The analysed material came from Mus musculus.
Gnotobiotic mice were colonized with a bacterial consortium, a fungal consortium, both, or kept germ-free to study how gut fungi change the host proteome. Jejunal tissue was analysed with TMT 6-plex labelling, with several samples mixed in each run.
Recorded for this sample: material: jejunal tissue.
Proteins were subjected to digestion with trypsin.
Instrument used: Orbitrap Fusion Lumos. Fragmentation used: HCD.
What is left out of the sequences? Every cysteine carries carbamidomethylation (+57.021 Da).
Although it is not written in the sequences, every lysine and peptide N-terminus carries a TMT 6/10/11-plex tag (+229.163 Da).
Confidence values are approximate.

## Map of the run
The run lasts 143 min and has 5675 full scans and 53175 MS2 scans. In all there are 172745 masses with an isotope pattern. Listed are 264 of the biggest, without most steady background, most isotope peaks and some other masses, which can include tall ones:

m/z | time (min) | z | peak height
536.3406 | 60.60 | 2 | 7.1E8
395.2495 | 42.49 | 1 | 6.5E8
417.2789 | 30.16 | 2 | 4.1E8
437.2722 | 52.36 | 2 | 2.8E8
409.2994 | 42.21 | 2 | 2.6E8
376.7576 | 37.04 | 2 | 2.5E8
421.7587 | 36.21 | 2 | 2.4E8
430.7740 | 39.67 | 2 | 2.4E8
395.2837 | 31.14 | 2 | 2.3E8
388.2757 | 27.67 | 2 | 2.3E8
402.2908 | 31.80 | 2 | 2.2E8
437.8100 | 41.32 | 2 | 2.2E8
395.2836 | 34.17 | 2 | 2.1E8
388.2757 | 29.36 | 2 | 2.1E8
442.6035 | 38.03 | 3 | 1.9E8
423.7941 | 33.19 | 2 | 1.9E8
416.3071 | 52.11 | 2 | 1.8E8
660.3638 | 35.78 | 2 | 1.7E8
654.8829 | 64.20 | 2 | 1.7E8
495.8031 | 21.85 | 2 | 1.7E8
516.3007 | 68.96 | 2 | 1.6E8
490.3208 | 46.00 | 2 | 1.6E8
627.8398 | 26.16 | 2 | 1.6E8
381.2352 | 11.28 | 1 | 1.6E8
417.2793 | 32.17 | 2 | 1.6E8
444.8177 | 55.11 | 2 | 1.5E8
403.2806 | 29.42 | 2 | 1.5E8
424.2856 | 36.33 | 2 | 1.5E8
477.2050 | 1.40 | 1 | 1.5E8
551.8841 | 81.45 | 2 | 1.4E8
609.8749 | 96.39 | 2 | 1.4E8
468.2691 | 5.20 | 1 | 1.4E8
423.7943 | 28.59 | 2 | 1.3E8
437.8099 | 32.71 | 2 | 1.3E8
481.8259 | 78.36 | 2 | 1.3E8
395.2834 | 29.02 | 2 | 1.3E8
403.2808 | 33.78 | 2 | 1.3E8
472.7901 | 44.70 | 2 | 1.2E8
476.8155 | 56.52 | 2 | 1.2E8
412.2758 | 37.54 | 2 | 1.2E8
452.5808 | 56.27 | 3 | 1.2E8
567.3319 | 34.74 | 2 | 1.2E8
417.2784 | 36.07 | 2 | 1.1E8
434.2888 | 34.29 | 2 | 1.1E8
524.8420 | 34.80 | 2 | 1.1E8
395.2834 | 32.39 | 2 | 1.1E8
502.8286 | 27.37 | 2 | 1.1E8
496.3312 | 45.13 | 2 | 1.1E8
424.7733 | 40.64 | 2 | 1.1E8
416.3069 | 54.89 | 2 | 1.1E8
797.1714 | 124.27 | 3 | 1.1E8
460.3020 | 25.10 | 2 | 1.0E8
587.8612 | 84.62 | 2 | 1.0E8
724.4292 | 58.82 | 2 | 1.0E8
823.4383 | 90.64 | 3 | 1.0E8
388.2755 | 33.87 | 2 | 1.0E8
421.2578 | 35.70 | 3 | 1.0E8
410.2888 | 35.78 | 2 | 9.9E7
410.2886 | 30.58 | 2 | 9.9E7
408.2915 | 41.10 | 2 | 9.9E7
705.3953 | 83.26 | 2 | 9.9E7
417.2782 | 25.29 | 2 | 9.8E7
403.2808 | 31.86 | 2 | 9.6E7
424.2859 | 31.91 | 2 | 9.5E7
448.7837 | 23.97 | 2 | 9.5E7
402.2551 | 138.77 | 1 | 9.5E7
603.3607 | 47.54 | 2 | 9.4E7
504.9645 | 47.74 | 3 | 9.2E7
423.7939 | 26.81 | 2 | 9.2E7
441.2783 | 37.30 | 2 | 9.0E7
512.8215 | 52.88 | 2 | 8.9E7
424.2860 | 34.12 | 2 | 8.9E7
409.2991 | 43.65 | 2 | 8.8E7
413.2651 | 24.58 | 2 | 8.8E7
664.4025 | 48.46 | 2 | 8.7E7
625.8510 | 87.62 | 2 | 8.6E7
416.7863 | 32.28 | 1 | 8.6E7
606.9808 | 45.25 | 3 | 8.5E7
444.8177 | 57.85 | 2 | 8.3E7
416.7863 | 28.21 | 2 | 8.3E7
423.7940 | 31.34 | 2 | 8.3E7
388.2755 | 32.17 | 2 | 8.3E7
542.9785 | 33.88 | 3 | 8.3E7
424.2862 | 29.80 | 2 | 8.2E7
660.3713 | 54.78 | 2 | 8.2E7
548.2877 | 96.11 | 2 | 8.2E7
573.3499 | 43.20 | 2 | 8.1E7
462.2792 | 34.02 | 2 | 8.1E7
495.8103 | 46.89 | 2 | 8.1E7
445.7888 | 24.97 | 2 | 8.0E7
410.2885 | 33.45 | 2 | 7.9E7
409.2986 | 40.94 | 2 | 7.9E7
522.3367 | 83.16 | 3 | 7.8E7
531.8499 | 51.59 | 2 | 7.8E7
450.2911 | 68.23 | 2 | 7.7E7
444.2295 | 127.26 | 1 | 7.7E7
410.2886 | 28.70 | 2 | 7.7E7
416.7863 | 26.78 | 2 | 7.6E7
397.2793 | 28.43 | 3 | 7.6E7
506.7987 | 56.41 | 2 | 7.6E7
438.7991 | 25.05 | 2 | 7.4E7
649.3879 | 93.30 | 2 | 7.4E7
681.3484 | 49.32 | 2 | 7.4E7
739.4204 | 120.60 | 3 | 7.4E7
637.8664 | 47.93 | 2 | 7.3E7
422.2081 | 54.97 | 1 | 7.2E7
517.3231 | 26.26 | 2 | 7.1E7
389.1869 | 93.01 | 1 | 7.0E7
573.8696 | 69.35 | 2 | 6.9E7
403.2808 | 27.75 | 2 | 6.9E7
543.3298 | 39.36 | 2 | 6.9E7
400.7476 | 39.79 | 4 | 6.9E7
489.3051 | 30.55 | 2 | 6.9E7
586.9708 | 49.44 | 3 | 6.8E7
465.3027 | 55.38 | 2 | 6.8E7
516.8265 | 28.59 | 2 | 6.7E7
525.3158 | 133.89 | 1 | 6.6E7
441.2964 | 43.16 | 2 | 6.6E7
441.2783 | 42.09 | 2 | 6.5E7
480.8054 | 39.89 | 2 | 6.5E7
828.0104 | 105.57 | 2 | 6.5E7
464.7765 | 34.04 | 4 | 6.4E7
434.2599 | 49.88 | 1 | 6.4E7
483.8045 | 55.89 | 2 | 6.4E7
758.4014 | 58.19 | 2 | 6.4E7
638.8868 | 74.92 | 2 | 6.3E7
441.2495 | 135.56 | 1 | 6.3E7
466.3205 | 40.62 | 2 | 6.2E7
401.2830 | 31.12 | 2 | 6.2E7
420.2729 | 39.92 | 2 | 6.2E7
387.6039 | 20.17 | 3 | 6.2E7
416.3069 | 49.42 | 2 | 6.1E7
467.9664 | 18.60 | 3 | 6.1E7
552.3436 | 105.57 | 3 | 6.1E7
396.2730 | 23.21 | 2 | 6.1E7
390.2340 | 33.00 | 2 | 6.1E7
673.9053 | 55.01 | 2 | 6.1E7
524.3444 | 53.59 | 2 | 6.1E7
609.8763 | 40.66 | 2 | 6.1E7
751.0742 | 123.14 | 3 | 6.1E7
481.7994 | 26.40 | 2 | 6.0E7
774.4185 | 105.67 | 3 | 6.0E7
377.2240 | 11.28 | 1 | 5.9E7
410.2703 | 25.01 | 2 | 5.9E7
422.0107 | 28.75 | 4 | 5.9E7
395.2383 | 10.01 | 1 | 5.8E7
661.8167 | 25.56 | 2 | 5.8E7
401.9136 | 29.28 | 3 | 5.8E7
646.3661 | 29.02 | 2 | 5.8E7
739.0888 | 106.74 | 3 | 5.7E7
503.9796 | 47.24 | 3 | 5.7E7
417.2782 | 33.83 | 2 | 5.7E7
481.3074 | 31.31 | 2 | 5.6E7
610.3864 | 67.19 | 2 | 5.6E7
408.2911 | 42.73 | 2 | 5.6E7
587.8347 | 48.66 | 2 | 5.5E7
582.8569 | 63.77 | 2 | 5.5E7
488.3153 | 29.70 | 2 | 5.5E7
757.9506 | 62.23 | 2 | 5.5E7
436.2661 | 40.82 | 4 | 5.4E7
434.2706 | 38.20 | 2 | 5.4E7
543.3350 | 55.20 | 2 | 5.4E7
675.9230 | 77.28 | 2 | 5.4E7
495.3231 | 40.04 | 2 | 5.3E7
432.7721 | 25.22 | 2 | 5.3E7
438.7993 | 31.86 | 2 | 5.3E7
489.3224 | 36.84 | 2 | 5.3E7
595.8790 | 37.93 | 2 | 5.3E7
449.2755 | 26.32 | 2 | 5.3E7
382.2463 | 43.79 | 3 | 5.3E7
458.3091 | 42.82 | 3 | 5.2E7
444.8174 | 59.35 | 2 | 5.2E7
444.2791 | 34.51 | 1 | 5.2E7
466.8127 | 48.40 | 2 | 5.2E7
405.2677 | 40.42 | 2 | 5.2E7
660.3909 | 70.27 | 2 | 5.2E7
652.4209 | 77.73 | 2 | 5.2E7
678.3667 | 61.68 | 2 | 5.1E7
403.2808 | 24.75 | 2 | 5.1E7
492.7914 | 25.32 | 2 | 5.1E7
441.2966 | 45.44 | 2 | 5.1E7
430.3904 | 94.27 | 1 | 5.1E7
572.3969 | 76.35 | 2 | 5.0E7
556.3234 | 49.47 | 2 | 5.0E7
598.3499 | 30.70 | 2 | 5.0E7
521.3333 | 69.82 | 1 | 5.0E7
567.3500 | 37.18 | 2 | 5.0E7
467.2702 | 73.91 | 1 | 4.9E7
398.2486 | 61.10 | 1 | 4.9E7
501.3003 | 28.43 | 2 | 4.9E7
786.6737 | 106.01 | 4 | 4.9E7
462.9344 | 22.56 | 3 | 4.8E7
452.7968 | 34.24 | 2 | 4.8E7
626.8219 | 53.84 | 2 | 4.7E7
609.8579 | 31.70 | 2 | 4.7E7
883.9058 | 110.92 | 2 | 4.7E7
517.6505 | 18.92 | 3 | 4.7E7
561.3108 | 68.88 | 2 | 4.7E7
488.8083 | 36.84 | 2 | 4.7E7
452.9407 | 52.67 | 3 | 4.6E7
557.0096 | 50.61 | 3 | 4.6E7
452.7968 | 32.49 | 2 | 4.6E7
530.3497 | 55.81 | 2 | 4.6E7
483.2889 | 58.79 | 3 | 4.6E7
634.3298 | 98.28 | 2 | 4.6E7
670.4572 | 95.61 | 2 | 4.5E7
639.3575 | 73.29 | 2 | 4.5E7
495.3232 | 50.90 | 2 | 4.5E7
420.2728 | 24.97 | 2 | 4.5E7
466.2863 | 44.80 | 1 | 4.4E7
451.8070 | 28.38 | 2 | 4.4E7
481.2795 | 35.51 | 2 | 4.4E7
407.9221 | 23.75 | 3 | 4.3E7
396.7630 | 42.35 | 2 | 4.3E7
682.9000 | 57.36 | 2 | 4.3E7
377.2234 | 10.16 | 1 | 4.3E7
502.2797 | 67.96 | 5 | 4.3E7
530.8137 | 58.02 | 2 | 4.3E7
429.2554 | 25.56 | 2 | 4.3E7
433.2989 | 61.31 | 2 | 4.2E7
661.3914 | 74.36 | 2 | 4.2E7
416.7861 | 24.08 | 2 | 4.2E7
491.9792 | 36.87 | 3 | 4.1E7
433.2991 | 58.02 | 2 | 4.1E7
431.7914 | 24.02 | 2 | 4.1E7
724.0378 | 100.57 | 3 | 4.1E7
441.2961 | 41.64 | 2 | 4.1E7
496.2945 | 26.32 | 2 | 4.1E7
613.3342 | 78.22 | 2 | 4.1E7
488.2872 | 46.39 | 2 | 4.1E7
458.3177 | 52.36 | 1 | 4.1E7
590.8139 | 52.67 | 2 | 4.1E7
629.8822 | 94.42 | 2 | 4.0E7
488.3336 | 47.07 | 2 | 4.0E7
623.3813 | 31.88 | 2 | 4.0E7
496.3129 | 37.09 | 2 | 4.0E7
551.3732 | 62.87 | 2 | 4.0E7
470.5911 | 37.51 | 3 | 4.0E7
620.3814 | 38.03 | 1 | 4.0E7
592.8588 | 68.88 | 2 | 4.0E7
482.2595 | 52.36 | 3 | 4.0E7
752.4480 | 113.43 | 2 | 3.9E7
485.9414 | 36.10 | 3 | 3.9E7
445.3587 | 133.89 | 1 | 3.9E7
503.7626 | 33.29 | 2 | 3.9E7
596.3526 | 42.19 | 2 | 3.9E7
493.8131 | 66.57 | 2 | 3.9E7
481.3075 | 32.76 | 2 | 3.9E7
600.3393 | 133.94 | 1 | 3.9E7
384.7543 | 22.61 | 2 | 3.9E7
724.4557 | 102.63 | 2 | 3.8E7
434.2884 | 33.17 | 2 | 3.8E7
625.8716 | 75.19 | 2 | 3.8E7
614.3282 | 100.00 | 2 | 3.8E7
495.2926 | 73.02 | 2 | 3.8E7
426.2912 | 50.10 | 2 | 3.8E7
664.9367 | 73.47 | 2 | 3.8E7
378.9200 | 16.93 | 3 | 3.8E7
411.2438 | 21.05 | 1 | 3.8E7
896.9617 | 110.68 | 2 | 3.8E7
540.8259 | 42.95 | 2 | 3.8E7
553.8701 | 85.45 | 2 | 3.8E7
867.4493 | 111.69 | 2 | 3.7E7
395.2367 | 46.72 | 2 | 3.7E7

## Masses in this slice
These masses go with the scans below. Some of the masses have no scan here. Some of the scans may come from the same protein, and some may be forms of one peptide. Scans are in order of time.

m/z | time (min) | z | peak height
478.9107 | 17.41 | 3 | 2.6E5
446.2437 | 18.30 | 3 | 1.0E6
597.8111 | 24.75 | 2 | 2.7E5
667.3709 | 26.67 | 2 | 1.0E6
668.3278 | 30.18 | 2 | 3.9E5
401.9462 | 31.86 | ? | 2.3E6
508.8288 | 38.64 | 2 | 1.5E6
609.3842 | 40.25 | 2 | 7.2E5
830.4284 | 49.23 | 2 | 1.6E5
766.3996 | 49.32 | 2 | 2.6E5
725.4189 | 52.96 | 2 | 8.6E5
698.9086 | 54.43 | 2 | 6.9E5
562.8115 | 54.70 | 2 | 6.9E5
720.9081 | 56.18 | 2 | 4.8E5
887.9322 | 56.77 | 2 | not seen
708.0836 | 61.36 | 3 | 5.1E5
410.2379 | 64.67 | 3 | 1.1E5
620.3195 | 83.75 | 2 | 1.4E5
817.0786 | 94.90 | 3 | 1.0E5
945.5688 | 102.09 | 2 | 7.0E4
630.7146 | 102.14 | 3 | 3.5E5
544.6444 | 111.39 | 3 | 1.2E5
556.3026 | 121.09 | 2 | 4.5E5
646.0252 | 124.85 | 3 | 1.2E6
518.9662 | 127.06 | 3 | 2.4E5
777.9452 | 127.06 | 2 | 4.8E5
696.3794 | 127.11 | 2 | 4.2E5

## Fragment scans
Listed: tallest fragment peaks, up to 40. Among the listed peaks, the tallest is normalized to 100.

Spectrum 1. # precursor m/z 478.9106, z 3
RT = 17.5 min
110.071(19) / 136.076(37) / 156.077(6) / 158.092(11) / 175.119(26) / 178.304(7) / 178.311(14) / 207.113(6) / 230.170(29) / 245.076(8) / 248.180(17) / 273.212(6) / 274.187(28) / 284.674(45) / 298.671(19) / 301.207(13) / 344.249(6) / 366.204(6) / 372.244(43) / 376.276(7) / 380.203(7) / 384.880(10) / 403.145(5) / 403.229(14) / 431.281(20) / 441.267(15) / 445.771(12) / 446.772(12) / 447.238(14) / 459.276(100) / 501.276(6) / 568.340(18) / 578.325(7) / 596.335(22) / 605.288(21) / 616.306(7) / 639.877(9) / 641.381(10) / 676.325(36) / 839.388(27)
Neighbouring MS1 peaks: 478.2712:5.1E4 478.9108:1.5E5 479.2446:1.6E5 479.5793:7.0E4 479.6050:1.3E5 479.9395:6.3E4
Ranked matches:
1. AASHYASDEVR (99%)
Source protein: Spectrin alpha chain, non-erythrocytic 1 (Sptan1, P16546)
Interpreted peaks:
110.071	Imm-H
136.076	Imm-Y
158.092	y1-NH3
175.119	y1
230.170	whole tag
245.076	int. DE
273.212	a1
274.187	y2
298.671	b4^2
301.207	b1
344.249	a2
372.244	b2
380.203	b5^2
403.145	int. ASDE
403.229	y3
431.281	a3
441.267	b3-H2O
459.276	b3
568.340	a4
578.325	b4-H2O
596.335	b4
605.288	y5
676.325	y6
839.388	y7

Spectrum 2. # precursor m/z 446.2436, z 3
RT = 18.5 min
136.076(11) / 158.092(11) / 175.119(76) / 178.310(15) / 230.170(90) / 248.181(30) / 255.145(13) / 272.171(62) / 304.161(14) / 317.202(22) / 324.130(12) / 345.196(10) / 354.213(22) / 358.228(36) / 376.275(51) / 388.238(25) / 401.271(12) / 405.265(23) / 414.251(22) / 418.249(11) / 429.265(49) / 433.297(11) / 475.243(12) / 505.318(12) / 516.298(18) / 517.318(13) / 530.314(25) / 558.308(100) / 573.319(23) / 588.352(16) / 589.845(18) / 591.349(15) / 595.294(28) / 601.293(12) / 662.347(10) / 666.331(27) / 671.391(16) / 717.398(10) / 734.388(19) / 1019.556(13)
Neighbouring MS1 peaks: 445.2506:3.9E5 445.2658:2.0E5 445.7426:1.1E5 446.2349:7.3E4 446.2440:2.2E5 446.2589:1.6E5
Ranked matches:
1. QAEIAGHEPR (99%)
Source protein: Spectrin alpha chain, non-erythrocytic 1 (Sptan1, P16546)
Interpreted peaks:
158.092	y1-NH3
175.119	y1
230.170	whole tag
255.145	y2-NH3
272.171	y2
324.130	int. GHE
358.228	b1
401.271	a2
429.265	b2
530.314	a3
558.308	b3
595.294	y5
666.331	y6
671.391	b4

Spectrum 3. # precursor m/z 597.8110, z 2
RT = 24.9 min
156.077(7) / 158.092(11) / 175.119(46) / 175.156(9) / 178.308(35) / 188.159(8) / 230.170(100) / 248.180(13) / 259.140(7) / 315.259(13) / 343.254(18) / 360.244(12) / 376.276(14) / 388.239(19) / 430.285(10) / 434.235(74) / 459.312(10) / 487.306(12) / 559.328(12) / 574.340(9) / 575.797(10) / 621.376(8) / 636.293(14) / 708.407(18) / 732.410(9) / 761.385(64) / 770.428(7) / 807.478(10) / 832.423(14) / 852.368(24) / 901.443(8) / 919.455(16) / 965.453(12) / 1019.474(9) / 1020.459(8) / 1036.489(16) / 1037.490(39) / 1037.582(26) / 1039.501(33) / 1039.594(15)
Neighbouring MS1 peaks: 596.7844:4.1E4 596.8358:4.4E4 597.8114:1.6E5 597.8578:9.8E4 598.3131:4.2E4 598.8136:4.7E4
Ranked matches:
1. LSESDASTR (99%)
Source protein: Coiled-coil-helix-coiled-coil-helix domain-containing protein 7 (Chchd7, Q8K2Q5)
Interpreted peaks:
158.092	y1-NH3
175.119	y1
230.170	whole tag
259.140	y2-NH3
315.259	a1
343.254	b1
430.285	b2
434.235	y4
559.328	b3
636.293	y6
761.385	b5
832.423	b6
852.368	y8
901.443	b7-H2O
919.455	b7

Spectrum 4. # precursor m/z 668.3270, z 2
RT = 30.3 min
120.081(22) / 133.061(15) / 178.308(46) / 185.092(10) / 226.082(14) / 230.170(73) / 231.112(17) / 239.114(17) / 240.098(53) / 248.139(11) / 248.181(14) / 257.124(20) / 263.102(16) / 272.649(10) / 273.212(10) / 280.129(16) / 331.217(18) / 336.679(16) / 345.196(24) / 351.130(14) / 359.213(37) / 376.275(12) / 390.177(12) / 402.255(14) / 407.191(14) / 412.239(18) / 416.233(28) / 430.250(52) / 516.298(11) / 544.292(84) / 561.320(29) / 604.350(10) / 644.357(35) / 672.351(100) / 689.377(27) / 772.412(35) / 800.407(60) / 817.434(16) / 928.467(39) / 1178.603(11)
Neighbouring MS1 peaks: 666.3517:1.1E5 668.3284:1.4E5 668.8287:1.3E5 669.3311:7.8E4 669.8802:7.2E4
Ranked matches:
1. EANQQQQFN (99%)
Source protein: Spectrin alpha chain, non-erythrocytic 1 (Sptan1, P16546)
Interpreted peaks:
120.081	Imm-F
133.061	y1
230.170	whole tag
257.124	int. QQ
263.102	y2-NH3
280.129	y2
331.217	a1
359.213	b1
390.177	y3-H2O
402.255	a2
412.239	b2-H2O
430.250	b2
516.298	a3
544.292	b3
644.357	a4
672.351	b4
772.412	a5
800.407	b5
928.467	b6

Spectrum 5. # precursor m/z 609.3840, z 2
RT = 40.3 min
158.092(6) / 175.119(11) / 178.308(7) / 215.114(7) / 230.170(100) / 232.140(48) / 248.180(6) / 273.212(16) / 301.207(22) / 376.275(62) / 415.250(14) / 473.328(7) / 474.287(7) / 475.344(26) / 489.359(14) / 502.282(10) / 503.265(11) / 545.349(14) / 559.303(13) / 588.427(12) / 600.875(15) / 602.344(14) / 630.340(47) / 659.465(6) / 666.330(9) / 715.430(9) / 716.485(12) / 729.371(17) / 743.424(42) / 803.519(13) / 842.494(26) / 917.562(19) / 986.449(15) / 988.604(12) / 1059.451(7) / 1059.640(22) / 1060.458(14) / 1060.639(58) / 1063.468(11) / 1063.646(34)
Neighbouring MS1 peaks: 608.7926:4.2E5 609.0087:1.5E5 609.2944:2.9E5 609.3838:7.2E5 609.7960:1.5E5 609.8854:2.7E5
Ranked matches:
1. ANSGAIVK (99%)
Source protein: Spectrin alpha chain, non-erythrocytic 1 (Sptan1, P16546)
Interpreted peaks:
230.170	whole tag
273.212	a1
301.207	b1
376.275	y1
415.250	b2
474.287	a3
475.344	y2
502.282	b3
559.303	b4
588.427	y3
600.875	prec-NH3^2
602.344	a5
630.340	b5
659.465	y4
715.430	a6
716.485	y5
743.424	b6
803.519	y6
842.494	b7
917.562	y7

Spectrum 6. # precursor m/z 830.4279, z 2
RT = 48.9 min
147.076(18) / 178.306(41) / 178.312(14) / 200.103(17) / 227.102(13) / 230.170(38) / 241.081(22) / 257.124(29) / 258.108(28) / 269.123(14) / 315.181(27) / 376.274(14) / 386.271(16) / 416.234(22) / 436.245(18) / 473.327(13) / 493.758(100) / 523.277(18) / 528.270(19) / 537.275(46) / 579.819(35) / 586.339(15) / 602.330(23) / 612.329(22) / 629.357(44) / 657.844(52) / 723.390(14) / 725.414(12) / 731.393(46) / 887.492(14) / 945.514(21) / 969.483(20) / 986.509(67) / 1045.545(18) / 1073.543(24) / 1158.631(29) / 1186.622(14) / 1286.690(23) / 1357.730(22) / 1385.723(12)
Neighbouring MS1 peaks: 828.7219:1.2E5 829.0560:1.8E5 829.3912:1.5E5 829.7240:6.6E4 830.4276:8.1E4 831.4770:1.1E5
Ranked matches:
1. RQDLEDSLQAQQ (99%)
Source protein: Spectrin alpha chain, non-erythrocytic 1 (Sptan1, P16546)
Interpreted peaks:
147.076	y1
200.103	int. QA
230.170	whole tag
257.124	y2-H2O
258.108	y2-NH3
386.271	b1
493.758	b6^2
528.270	b7-H2O^2
537.275	b7^2
612.329	b3-NH3
629.357	b3
657.844	b9^2
725.414	b4-NH3
969.483	b6-NH3
986.509	b6
1045.545	a7
1073.543	b7
1158.631	a8
1186.622	b8
1357.730	a10
1385.723	b10

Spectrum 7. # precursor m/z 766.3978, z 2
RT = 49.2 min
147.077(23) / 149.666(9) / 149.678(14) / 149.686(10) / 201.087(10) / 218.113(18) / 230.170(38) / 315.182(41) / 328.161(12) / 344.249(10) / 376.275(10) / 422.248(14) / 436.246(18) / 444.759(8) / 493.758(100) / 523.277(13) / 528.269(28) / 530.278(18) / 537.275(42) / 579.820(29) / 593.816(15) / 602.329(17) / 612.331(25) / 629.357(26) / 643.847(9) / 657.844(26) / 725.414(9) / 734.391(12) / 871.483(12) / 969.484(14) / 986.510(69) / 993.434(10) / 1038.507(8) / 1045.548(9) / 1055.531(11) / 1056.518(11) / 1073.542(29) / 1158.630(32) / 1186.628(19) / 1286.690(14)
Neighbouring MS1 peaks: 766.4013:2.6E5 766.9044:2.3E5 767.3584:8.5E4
Relative to scan 6, the neutral mass is about 128.06 Da lighter. The peaks in common include scan 6's b3, b6, b6^2, b7, b7^2, b8, b9^2 and y1.
Ranked matches:
1. RQDLEDSLQAQ (99%)
Source protein: Spectrin alpha chain, non-erythrocytic 1 (Sptan1, P16546)
Interpreted peaks:
147.077	y1
201.087	y2-NH3
218.113	y2
230.170	whole tag
328.161	y3-H2O
436.246	b5^2
493.758	b6^2
537.275	b7^2
593.816	b8^2
612.331	b3-NH3
629.357	b3
657.844	b9^2
725.414	b4-NH3
871.483	b5
969.484	b6-NH3
986.510	b6
1045.548	a7
1055.531	b7-H2O
1056.518	b7-NH3
1073.542	b7
1158.630	a8
1186.628	b8

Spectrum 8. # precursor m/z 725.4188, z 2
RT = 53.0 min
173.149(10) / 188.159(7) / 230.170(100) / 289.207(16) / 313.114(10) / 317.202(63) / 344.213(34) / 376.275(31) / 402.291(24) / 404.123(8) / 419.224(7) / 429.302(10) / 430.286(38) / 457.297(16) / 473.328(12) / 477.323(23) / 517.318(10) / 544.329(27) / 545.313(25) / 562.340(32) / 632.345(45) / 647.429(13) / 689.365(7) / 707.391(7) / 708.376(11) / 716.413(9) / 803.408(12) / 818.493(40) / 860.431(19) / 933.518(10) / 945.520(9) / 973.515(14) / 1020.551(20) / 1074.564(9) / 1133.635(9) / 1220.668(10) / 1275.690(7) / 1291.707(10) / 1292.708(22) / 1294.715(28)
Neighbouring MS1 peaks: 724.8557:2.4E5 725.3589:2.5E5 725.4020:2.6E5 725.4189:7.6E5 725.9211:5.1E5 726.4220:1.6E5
Ranked matches:
1. SISDGNGLTK (99%)
Source protein: Prostaglandin reductase 1 (Ptgr1, Q91YR9)
Interpreted peaks:
230.170	whole tag
289.207	a1
317.202	b1
376.275	y1
402.291	a2
430.286	b2
477.323	y2
517.318	b3
632.345	b4
647.429	y4
689.365	b5
716.413	prec-H2O^2
803.408	b6
818.493	y6
860.431	b7
933.518	y7
945.520	a8
973.515	b8
1020.551	y8
1074.564	b9
1133.635	y9

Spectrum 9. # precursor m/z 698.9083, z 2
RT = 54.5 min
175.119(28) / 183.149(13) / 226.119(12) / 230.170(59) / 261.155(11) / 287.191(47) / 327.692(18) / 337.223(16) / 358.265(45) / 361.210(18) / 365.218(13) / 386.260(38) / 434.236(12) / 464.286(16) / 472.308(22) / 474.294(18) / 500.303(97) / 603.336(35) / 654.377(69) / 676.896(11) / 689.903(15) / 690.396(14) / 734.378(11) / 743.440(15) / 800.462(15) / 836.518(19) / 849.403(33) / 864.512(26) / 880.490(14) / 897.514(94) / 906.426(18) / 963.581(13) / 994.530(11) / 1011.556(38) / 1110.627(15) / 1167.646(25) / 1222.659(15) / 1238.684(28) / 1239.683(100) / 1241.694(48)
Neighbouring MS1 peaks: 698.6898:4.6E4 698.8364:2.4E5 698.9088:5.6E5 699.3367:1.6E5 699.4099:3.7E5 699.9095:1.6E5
Ranked matches:
1. GVNPGPIVGTTR (99%)
Source protein: Lamina-associated polypeptide 2, isoforms alpha/zeta (Tmpo, Q61033)
Interpreted peaks:
175.119	y1
230.170	whole tag
287.191	b1
358.265	a2
365.218	int. PGPI
386.260	b2
434.236	y4
464.286	int. PGPIV
472.308	a3
500.303	b3
654.377	b5
689.903	prec-H2O^2
690.396	prec-NH3^2
743.440	y7
800.462	y8
836.518	a7
864.512	b7
880.490	y9-NH3
897.514	y9
963.581	b8
994.530	y10-NH3
1011.556	y10
1110.627	y11

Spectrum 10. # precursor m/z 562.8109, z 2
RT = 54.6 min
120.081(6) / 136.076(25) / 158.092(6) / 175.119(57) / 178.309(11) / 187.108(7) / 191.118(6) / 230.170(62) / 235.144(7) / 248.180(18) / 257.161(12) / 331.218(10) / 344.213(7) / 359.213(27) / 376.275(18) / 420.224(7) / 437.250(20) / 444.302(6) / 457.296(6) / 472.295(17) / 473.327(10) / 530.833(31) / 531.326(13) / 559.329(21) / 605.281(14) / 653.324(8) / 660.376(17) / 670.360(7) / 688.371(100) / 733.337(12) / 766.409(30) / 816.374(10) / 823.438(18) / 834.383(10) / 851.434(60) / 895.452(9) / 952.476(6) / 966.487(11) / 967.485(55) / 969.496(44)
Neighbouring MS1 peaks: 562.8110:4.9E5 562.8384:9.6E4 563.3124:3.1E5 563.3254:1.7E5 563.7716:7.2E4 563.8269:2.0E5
Ranked matches:
1. ELSEYVR (99%)
Source protein: eIF5-mimic protein 2 (Bzw1, Q9CQC6)
Interpreted peaks:
136.076	Imm-Y
158.092	y1-NH3
175.119	y1
230.170	whole tag
257.161	y2-NH3
331.218	a1
359.213	b1
420.224	y3-NH3
437.250	y3
444.302	a2
472.295	b2
559.329	b3
653.324	y5
660.376	a4
670.360	b4-H2O
688.371	b4
766.409	y6
823.438	a5
851.434	b5

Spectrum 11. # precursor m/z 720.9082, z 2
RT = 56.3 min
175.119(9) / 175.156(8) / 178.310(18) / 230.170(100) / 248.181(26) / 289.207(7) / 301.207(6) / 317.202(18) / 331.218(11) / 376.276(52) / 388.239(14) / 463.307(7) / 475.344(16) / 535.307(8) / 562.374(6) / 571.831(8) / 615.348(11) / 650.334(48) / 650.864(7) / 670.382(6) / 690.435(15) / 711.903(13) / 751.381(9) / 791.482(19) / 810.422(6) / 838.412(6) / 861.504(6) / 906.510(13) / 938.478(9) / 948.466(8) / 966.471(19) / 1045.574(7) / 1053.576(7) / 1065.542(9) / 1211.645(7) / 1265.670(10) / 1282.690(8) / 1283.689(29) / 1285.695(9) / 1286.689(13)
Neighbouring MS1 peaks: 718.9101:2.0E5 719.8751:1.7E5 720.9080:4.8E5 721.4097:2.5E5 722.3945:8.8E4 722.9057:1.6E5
Ranked matches:
1. SAFDTSQVK (99%)
Source protein: Spectrin alpha chain, non-erythrocytic 1 (Sptan1, P16546)
Interpreted peaks:
230.170	whole tag
289.207	a1
317.202	b1
376.276	y1
388.239	b2
475.344	y2
535.307	b3
650.334	b4
690.435	y4
711.903	prec-H2O^2
751.381	b5
791.482	y5
810.422	a6
838.412	b6
906.510	y6
938.478	a7
948.466	b7-H2O
966.471	b7
1053.576	y7
1065.542	b8

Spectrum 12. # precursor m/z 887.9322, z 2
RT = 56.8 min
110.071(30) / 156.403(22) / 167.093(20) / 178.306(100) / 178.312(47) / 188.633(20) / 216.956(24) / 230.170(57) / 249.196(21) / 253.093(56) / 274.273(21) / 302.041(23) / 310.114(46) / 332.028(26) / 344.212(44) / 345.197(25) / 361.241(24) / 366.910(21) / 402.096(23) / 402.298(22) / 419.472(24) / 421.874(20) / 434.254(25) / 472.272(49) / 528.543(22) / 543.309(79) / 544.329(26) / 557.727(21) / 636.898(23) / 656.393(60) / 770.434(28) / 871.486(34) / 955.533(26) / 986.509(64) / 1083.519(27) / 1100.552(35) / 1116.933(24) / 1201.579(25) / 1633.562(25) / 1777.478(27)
Ranked matches:
1. NQALNTDNYGHDLA (99%)
Source protein: Spectrin alpha chain, non-erythrocytic 1 (Sptan1, P16546)
Interpreted peaks:
110.071	Imm-H
230.170	whole tag
310.114	int. GHD
344.212	b1
472.272	b2
543.309	b3
656.393	b4
770.434	b5
871.486	b6
986.509	b7
1083.519	b8-NH3
1100.552	b8

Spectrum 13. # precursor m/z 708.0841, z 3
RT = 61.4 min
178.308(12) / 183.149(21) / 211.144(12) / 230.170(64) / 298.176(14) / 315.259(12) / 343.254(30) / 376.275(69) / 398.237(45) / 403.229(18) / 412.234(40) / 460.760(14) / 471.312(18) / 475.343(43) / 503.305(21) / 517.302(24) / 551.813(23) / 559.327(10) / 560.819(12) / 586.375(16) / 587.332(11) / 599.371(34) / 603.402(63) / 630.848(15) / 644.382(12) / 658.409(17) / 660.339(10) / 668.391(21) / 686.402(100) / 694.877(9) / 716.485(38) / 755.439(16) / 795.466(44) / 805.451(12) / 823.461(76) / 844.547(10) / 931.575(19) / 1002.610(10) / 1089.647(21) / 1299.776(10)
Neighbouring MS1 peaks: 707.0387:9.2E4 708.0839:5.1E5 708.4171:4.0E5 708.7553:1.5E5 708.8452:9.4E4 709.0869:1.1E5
Ranked matches:
1. LQQSHPLSASQIQVK (99%)
Source protein: Spectrin alpha chain, non-erythrocytic 1 (Sptan1, P16546)
Interpreted peaks:
183.149	int. PL-CO
211.144	int. PL
230.170	whole tag
298.176	int. PLS
315.259	a1
343.254	b1
376.275	y1
403.229	b5-H2O^2
412.234	b5^2
460.760	b6^2
471.312	b2
475.343	y2
517.302	b7^2
551.813	b8-H2O^2
560.819	b8^2
586.375	y3-NH3
587.332	b9-H2O^2
599.371	b3
603.402	y3
630.848	b10-H2O^2
658.409	a4
668.391	b4-H2O
686.402	b4
694.877	b11-H2O^2
716.485	y4
795.466	a5
805.451	b5-H2O
823.461	b5
844.547	y5
931.575	y6
1002.610	y7
1089.647	y8
1299.776	y10

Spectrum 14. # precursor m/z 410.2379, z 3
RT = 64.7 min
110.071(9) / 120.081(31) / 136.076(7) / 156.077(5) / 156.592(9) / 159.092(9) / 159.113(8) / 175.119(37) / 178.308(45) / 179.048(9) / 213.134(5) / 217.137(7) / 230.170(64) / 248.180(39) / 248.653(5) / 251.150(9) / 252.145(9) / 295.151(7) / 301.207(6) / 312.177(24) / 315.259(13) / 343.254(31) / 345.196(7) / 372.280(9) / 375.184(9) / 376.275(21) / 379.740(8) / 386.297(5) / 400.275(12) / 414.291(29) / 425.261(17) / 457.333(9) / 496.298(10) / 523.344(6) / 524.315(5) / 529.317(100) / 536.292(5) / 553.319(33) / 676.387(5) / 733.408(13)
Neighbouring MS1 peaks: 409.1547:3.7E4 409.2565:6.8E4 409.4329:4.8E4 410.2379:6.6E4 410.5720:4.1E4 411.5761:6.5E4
Ranked matches:
1. LADFGALHR (99%)
Source protein: Threonine--tRNA ligase, mitochondrial (Tars2, Q3UQ84)
Interpreted peaks:
110.071	Imm-H
120.081	Imm-F
156.592	y2^2
175.119	y1
213.134	y3^2
230.170	whole tag
248.653	y4^2
251.150	int. LH
295.151	y2-NH3
312.177	y2
315.259	a1
343.254	b1
386.297	a2
414.291	b2
425.261	y3
496.298	y4
529.317	b3
536.292	y5-NH3
553.319	y5
676.387	b4
733.408	b5

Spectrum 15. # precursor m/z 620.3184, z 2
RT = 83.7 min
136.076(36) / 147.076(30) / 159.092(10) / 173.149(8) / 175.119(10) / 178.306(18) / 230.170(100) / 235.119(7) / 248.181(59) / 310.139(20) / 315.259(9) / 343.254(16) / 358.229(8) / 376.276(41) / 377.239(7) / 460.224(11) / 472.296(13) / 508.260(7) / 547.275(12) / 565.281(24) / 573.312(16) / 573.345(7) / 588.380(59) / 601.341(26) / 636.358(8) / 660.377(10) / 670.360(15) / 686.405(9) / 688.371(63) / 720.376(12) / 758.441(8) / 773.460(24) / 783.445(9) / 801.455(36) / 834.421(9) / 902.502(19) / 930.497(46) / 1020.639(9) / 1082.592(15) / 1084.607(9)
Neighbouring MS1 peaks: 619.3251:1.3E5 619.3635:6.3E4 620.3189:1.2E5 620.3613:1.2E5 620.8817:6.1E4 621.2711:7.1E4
Ranked matches:
1. LEESLEYQ (99%)
Source protein: Spectrin alpha chain, non-erythrocytic 1 (Sptan1, P16546)
Interpreted peaks:
136.076	Imm-Y
147.076	y1
230.170	whole tag
310.139	y2
315.259	a1
343.254	b1
472.296	b2
573.345	a3
601.341	b3
660.377	a4
670.360	b4-H2O
688.371	b4
773.460	a5
783.445	b5-H2O
801.455	b5
902.502	a6
930.497	b6

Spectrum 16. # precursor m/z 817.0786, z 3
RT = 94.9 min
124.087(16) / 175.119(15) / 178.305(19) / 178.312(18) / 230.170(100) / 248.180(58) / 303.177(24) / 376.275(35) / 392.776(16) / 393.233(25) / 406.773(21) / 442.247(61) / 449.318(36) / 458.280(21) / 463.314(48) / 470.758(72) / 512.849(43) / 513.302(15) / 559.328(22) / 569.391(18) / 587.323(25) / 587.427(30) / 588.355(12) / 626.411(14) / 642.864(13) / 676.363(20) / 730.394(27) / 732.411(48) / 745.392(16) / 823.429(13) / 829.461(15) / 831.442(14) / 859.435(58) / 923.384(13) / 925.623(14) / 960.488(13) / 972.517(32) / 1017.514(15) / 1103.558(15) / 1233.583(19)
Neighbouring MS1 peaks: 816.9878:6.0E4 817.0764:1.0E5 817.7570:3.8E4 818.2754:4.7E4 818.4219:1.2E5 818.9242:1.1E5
Ranked matches:
1. LDETGNLMISEGHFASETIR (99%)
Source protein: Spectrin alpha chain, non-erythrocytic 1 (Sptan1, P16546)
Interpreted peaks:
175.119	y1
230.170	whole tag
458.280	b2
559.328	a3
587.323	b3
676.363	y6
745.392	b5
823.429	y7
831.442	a6
859.435	b6
960.488	y8
972.517	b7
1017.514	y9
1103.558	b8
1233.583	y11

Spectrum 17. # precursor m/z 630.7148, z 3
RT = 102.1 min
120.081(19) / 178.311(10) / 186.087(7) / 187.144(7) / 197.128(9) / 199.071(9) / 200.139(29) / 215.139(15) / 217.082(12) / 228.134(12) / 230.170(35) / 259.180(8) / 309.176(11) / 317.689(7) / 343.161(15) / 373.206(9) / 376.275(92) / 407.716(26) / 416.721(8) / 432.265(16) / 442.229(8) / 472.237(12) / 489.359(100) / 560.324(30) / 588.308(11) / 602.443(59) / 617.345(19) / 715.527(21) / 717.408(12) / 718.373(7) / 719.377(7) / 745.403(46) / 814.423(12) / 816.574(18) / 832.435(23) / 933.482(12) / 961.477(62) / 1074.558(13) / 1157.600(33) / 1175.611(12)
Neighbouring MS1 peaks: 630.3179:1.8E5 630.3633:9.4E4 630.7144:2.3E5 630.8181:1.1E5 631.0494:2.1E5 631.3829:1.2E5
Ranked matches:
1. TTQGQSELTLLLK (99%)
Source protein: eIF5-mimic protein 2 (Bzw1, Q9CQC6)
Interpreted peaks:
186.087	int. QG
187.144	int. LT-CO
197.128	int. LT-H2O
199.071	int. SE-H2O
215.139	int. LT
217.082	int. SE
230.170	whole tag
376.275	y1
432.265	b2
489.359	y2
560.324	b3
602.443	y3
617.345	b4
715.527	y4
717.408	a5
745.403	b5
814.423	b6-H2O
816.574	y5
832.435	b6
933.482	a7
961.477	b7
1074.558	b8
1157.600	b9-H2O
1175.611	b9

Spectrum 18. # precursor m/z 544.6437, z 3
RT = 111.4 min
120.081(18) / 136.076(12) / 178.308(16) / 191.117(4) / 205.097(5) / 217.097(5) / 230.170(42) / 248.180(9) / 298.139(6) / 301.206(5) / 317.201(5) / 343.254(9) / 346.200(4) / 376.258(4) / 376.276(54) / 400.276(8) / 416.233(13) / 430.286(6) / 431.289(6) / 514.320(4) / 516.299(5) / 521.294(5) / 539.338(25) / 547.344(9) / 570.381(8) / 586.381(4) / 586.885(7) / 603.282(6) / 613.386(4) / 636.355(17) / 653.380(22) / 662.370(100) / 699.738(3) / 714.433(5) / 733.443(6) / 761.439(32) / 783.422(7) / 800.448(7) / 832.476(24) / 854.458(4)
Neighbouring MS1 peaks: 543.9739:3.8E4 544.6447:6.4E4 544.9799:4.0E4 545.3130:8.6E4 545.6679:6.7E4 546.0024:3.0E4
Ranked matches:
1. LGFDVAFNYK (99%)
Source protein: Prostaglandin reductase 1 (Ptgr1, Q91YR9)
Interpreted peaks:
120.081	Imm-F
136.076	Imm-Y
205.097	int. GF
230.170	whole tag
343.254	b1
376.276	y1
400.276	b2
539.338	y2
547.344	b3
636.355	y3-NH3
653.380	y3
662.370	b4
733.443	a5
761.439	b5
783.422	y4-NH3
800.448	y4
832.476	b6
854.458	y5-NH3

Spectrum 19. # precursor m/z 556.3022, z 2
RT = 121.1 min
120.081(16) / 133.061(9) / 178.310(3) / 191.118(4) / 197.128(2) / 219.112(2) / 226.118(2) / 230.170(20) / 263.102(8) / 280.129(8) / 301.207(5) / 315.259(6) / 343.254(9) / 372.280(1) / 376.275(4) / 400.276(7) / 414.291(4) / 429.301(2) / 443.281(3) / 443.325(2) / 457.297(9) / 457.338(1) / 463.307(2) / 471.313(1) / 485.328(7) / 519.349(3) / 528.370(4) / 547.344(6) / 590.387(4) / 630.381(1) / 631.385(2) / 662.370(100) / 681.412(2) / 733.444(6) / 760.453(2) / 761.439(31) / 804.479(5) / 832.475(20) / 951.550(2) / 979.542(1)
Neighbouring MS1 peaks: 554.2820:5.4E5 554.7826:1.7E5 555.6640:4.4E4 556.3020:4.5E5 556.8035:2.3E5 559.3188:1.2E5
Relative to scan 18, this peptide measures about 520.32 Da lighter. Recurring here: that scan's b1, b2, b3, b4, b5 and b6. Shifted by that mass: scan 18's y3 to 133.061 (y1 here), y4 to 280.129 (y2 here).
Ranked matches:
1. LGFDVAFN (99%)
Source protein: Prostaglandin reductase 1 (Ptgr1, Q91YR9)
Interpreted peaks:
120.081	Imm-F
133.061	y1
191.118	int. AF-CO
219.112	int. AF
230.170	whole tag
263.102	y2-NH3
280.129	y2
315.259	a1
343.254	b1
372.280	a2
400.276	b2
519.349	a3
547.344	b3
662.370	b4
733.444	a5
761.439	b5
804.479	a6
832.475	b6
951.550	a7
979.542	b7

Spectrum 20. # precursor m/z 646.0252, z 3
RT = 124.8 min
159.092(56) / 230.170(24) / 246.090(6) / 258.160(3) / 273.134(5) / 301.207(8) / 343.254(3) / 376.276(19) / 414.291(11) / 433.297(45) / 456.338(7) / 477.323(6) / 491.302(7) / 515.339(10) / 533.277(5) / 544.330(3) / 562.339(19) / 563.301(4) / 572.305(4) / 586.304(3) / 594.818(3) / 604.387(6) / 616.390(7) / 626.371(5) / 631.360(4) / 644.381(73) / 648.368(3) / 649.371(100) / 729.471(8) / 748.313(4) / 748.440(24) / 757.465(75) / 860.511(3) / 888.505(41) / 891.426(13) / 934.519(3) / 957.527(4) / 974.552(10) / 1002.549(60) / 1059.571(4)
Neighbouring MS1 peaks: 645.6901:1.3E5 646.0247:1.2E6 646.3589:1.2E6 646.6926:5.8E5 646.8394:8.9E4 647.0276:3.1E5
Ranked matches:
1. ALTELMNWVSEGK (99%)
Source protein: Prostaglandin reductase 1 (Ptgr1, Q91YR9)
Interpreted peaks:
159.092	Imm-W
230.170	whole tag
246.090	int. MN
301.207	b1
376.276	y1
414.291	b2
433.297	y2
515.339	b3
544.330	y3-H2O
562.339	y3
616.390	a4
626.371	b4-H2O
631.360	y4-H2O
644.381	b4
649.371	y4
729.471	a5
748.440	y5
757.465	b5
860.511	a6
888.505	b6
934.519	y6
974.552	a7
1002.549	b7

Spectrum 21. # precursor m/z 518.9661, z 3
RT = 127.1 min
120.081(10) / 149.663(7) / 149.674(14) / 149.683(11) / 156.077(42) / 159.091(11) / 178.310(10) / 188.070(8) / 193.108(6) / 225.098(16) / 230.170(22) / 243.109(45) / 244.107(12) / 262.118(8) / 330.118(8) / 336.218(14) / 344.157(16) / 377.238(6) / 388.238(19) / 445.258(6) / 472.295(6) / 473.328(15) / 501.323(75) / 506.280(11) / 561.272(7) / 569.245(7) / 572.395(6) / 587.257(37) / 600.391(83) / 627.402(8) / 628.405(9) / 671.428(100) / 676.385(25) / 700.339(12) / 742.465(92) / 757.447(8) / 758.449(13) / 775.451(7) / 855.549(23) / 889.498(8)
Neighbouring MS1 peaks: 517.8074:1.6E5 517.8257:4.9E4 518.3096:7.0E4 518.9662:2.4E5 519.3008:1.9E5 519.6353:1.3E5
Ranked matches:
1. GTIVAALLGWTSH (99%)
Source protein: Prostaglandin reductase 1 (Ptgr1, Q91YR9)
Interpreted peaks:
156.077	y1
159.091	Imm-W
225.098	y2-H2O
230.170	whole tag
243.109	y2
244.107	int. GW
344.157	y3
388.238	b2
473.328	a3
501.323	b3
569.245	y5-H2O
572.395	a4
587.257	y5
600.391	b4
671.428	b5
700.339	y6
742.465	b6
855.549	b7

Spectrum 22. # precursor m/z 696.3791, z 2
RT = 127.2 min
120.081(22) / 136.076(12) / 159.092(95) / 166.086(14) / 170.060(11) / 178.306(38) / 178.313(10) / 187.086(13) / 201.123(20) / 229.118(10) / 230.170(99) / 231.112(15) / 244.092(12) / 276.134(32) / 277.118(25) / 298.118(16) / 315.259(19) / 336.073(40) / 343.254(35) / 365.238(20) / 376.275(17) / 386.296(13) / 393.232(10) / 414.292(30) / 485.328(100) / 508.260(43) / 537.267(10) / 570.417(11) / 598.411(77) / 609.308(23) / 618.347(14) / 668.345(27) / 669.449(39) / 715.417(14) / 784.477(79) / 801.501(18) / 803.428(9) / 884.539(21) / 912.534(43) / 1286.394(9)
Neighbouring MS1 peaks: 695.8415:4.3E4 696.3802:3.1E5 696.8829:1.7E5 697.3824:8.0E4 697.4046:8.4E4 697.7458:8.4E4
Ranked matches:
1. LAALADQWQF (99%)
Source protein: Spectrin alpha chain, non-erythrocytic 1 (Sptan1, P16546)
Interpreted peaks:
120.081	Imm-F
159.092	Imm-W
166.086	y1
230.170	whole tag
244.092	int. DQ
276.134	y2-H2O
277.118	y2-NH3
315.259	a1
343.254	b1
386.296	a2
414.292	b2
485.328	b3
570.417	a4
598.411	b4
669.449	b5
784.477	b6
884.539	a7
912.534	b7

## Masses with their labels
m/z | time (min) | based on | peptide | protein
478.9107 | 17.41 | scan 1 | AASHYASDEVR | Sptan1
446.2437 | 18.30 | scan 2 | QAEIAGHEPR | Sptan1
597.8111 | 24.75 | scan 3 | LSESDASTR | Chchd7
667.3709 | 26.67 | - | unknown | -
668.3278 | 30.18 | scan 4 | EANQQQQFN | Sptan1
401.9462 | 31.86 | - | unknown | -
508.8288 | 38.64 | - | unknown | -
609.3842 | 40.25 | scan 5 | ANSGAIVK | Sptan1
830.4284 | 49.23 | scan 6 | RQDLEDSLQAQQ | Sptan1
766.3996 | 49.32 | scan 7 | RQDLEDSLQAQ | Sptan1
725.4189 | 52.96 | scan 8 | SISDGNGLTK | Ptgr1
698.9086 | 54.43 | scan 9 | GVNPGPIVGTTR | Tmpo
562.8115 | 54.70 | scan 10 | ELSEYVR | Bzw1
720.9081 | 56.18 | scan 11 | SAFDTSQVK | Sptan1
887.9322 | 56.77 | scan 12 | NQALNTDNYGHDLA | Sptan1
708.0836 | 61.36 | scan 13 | LQQSHPLSASQIQVK | Sptan1
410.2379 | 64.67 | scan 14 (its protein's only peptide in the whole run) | LADFGALHR | Tars2 (rests on one peptide)
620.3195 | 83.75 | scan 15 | LEESLEYQ | Sptan1
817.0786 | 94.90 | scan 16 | LDETGNLMISEGHFASETIR | Sptan1
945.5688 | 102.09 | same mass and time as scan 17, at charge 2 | TTQGQSELTLLLK | Bzw1
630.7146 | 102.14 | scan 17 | TTQGQSELTLLLK | Bzw1
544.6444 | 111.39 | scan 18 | LGFDVAFNYK | Ptgr1
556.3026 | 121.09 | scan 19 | LGFDVAFN | Ptgr1
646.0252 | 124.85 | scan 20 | ALTELMNWVSEGK | Ptgr1
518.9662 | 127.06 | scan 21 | GTIVAALLGWTSH | Ptgr1
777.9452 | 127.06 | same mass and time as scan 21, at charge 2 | GTIVAALLGWTSH | Ptgr1
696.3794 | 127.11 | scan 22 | LAALADQWQF | Sptan1

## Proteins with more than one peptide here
- Scans 1, 2, 4, 5, 6, 7, 11, 12, 13, 15, 16 and 22: 12 peptides of Spectrin alpha chain, non-erythrocytic 1 (Sptan1, P16546). These scans cover residues 94-121, 321-335, 429-439, 676-684, 830-839, 883-894, 1253-1266, 1633-1642, 1728-1736 and 1866-1873 of its 2472 residues.
- Scans 8, 18, 19, 20 and 21: 5 peptides of Prostaglandin reductase 1 (Ptgr1, Q91YR9). These scans cover residues 82-104, 185-194 and 283-295 of its 329 residues.
- Scans 10 and 17: 2 peptides of eIF5-mimic protein 2 (Bzw1, Q9CQC6). These scans cover residues 240-246 and 332-344 of its 419 residues.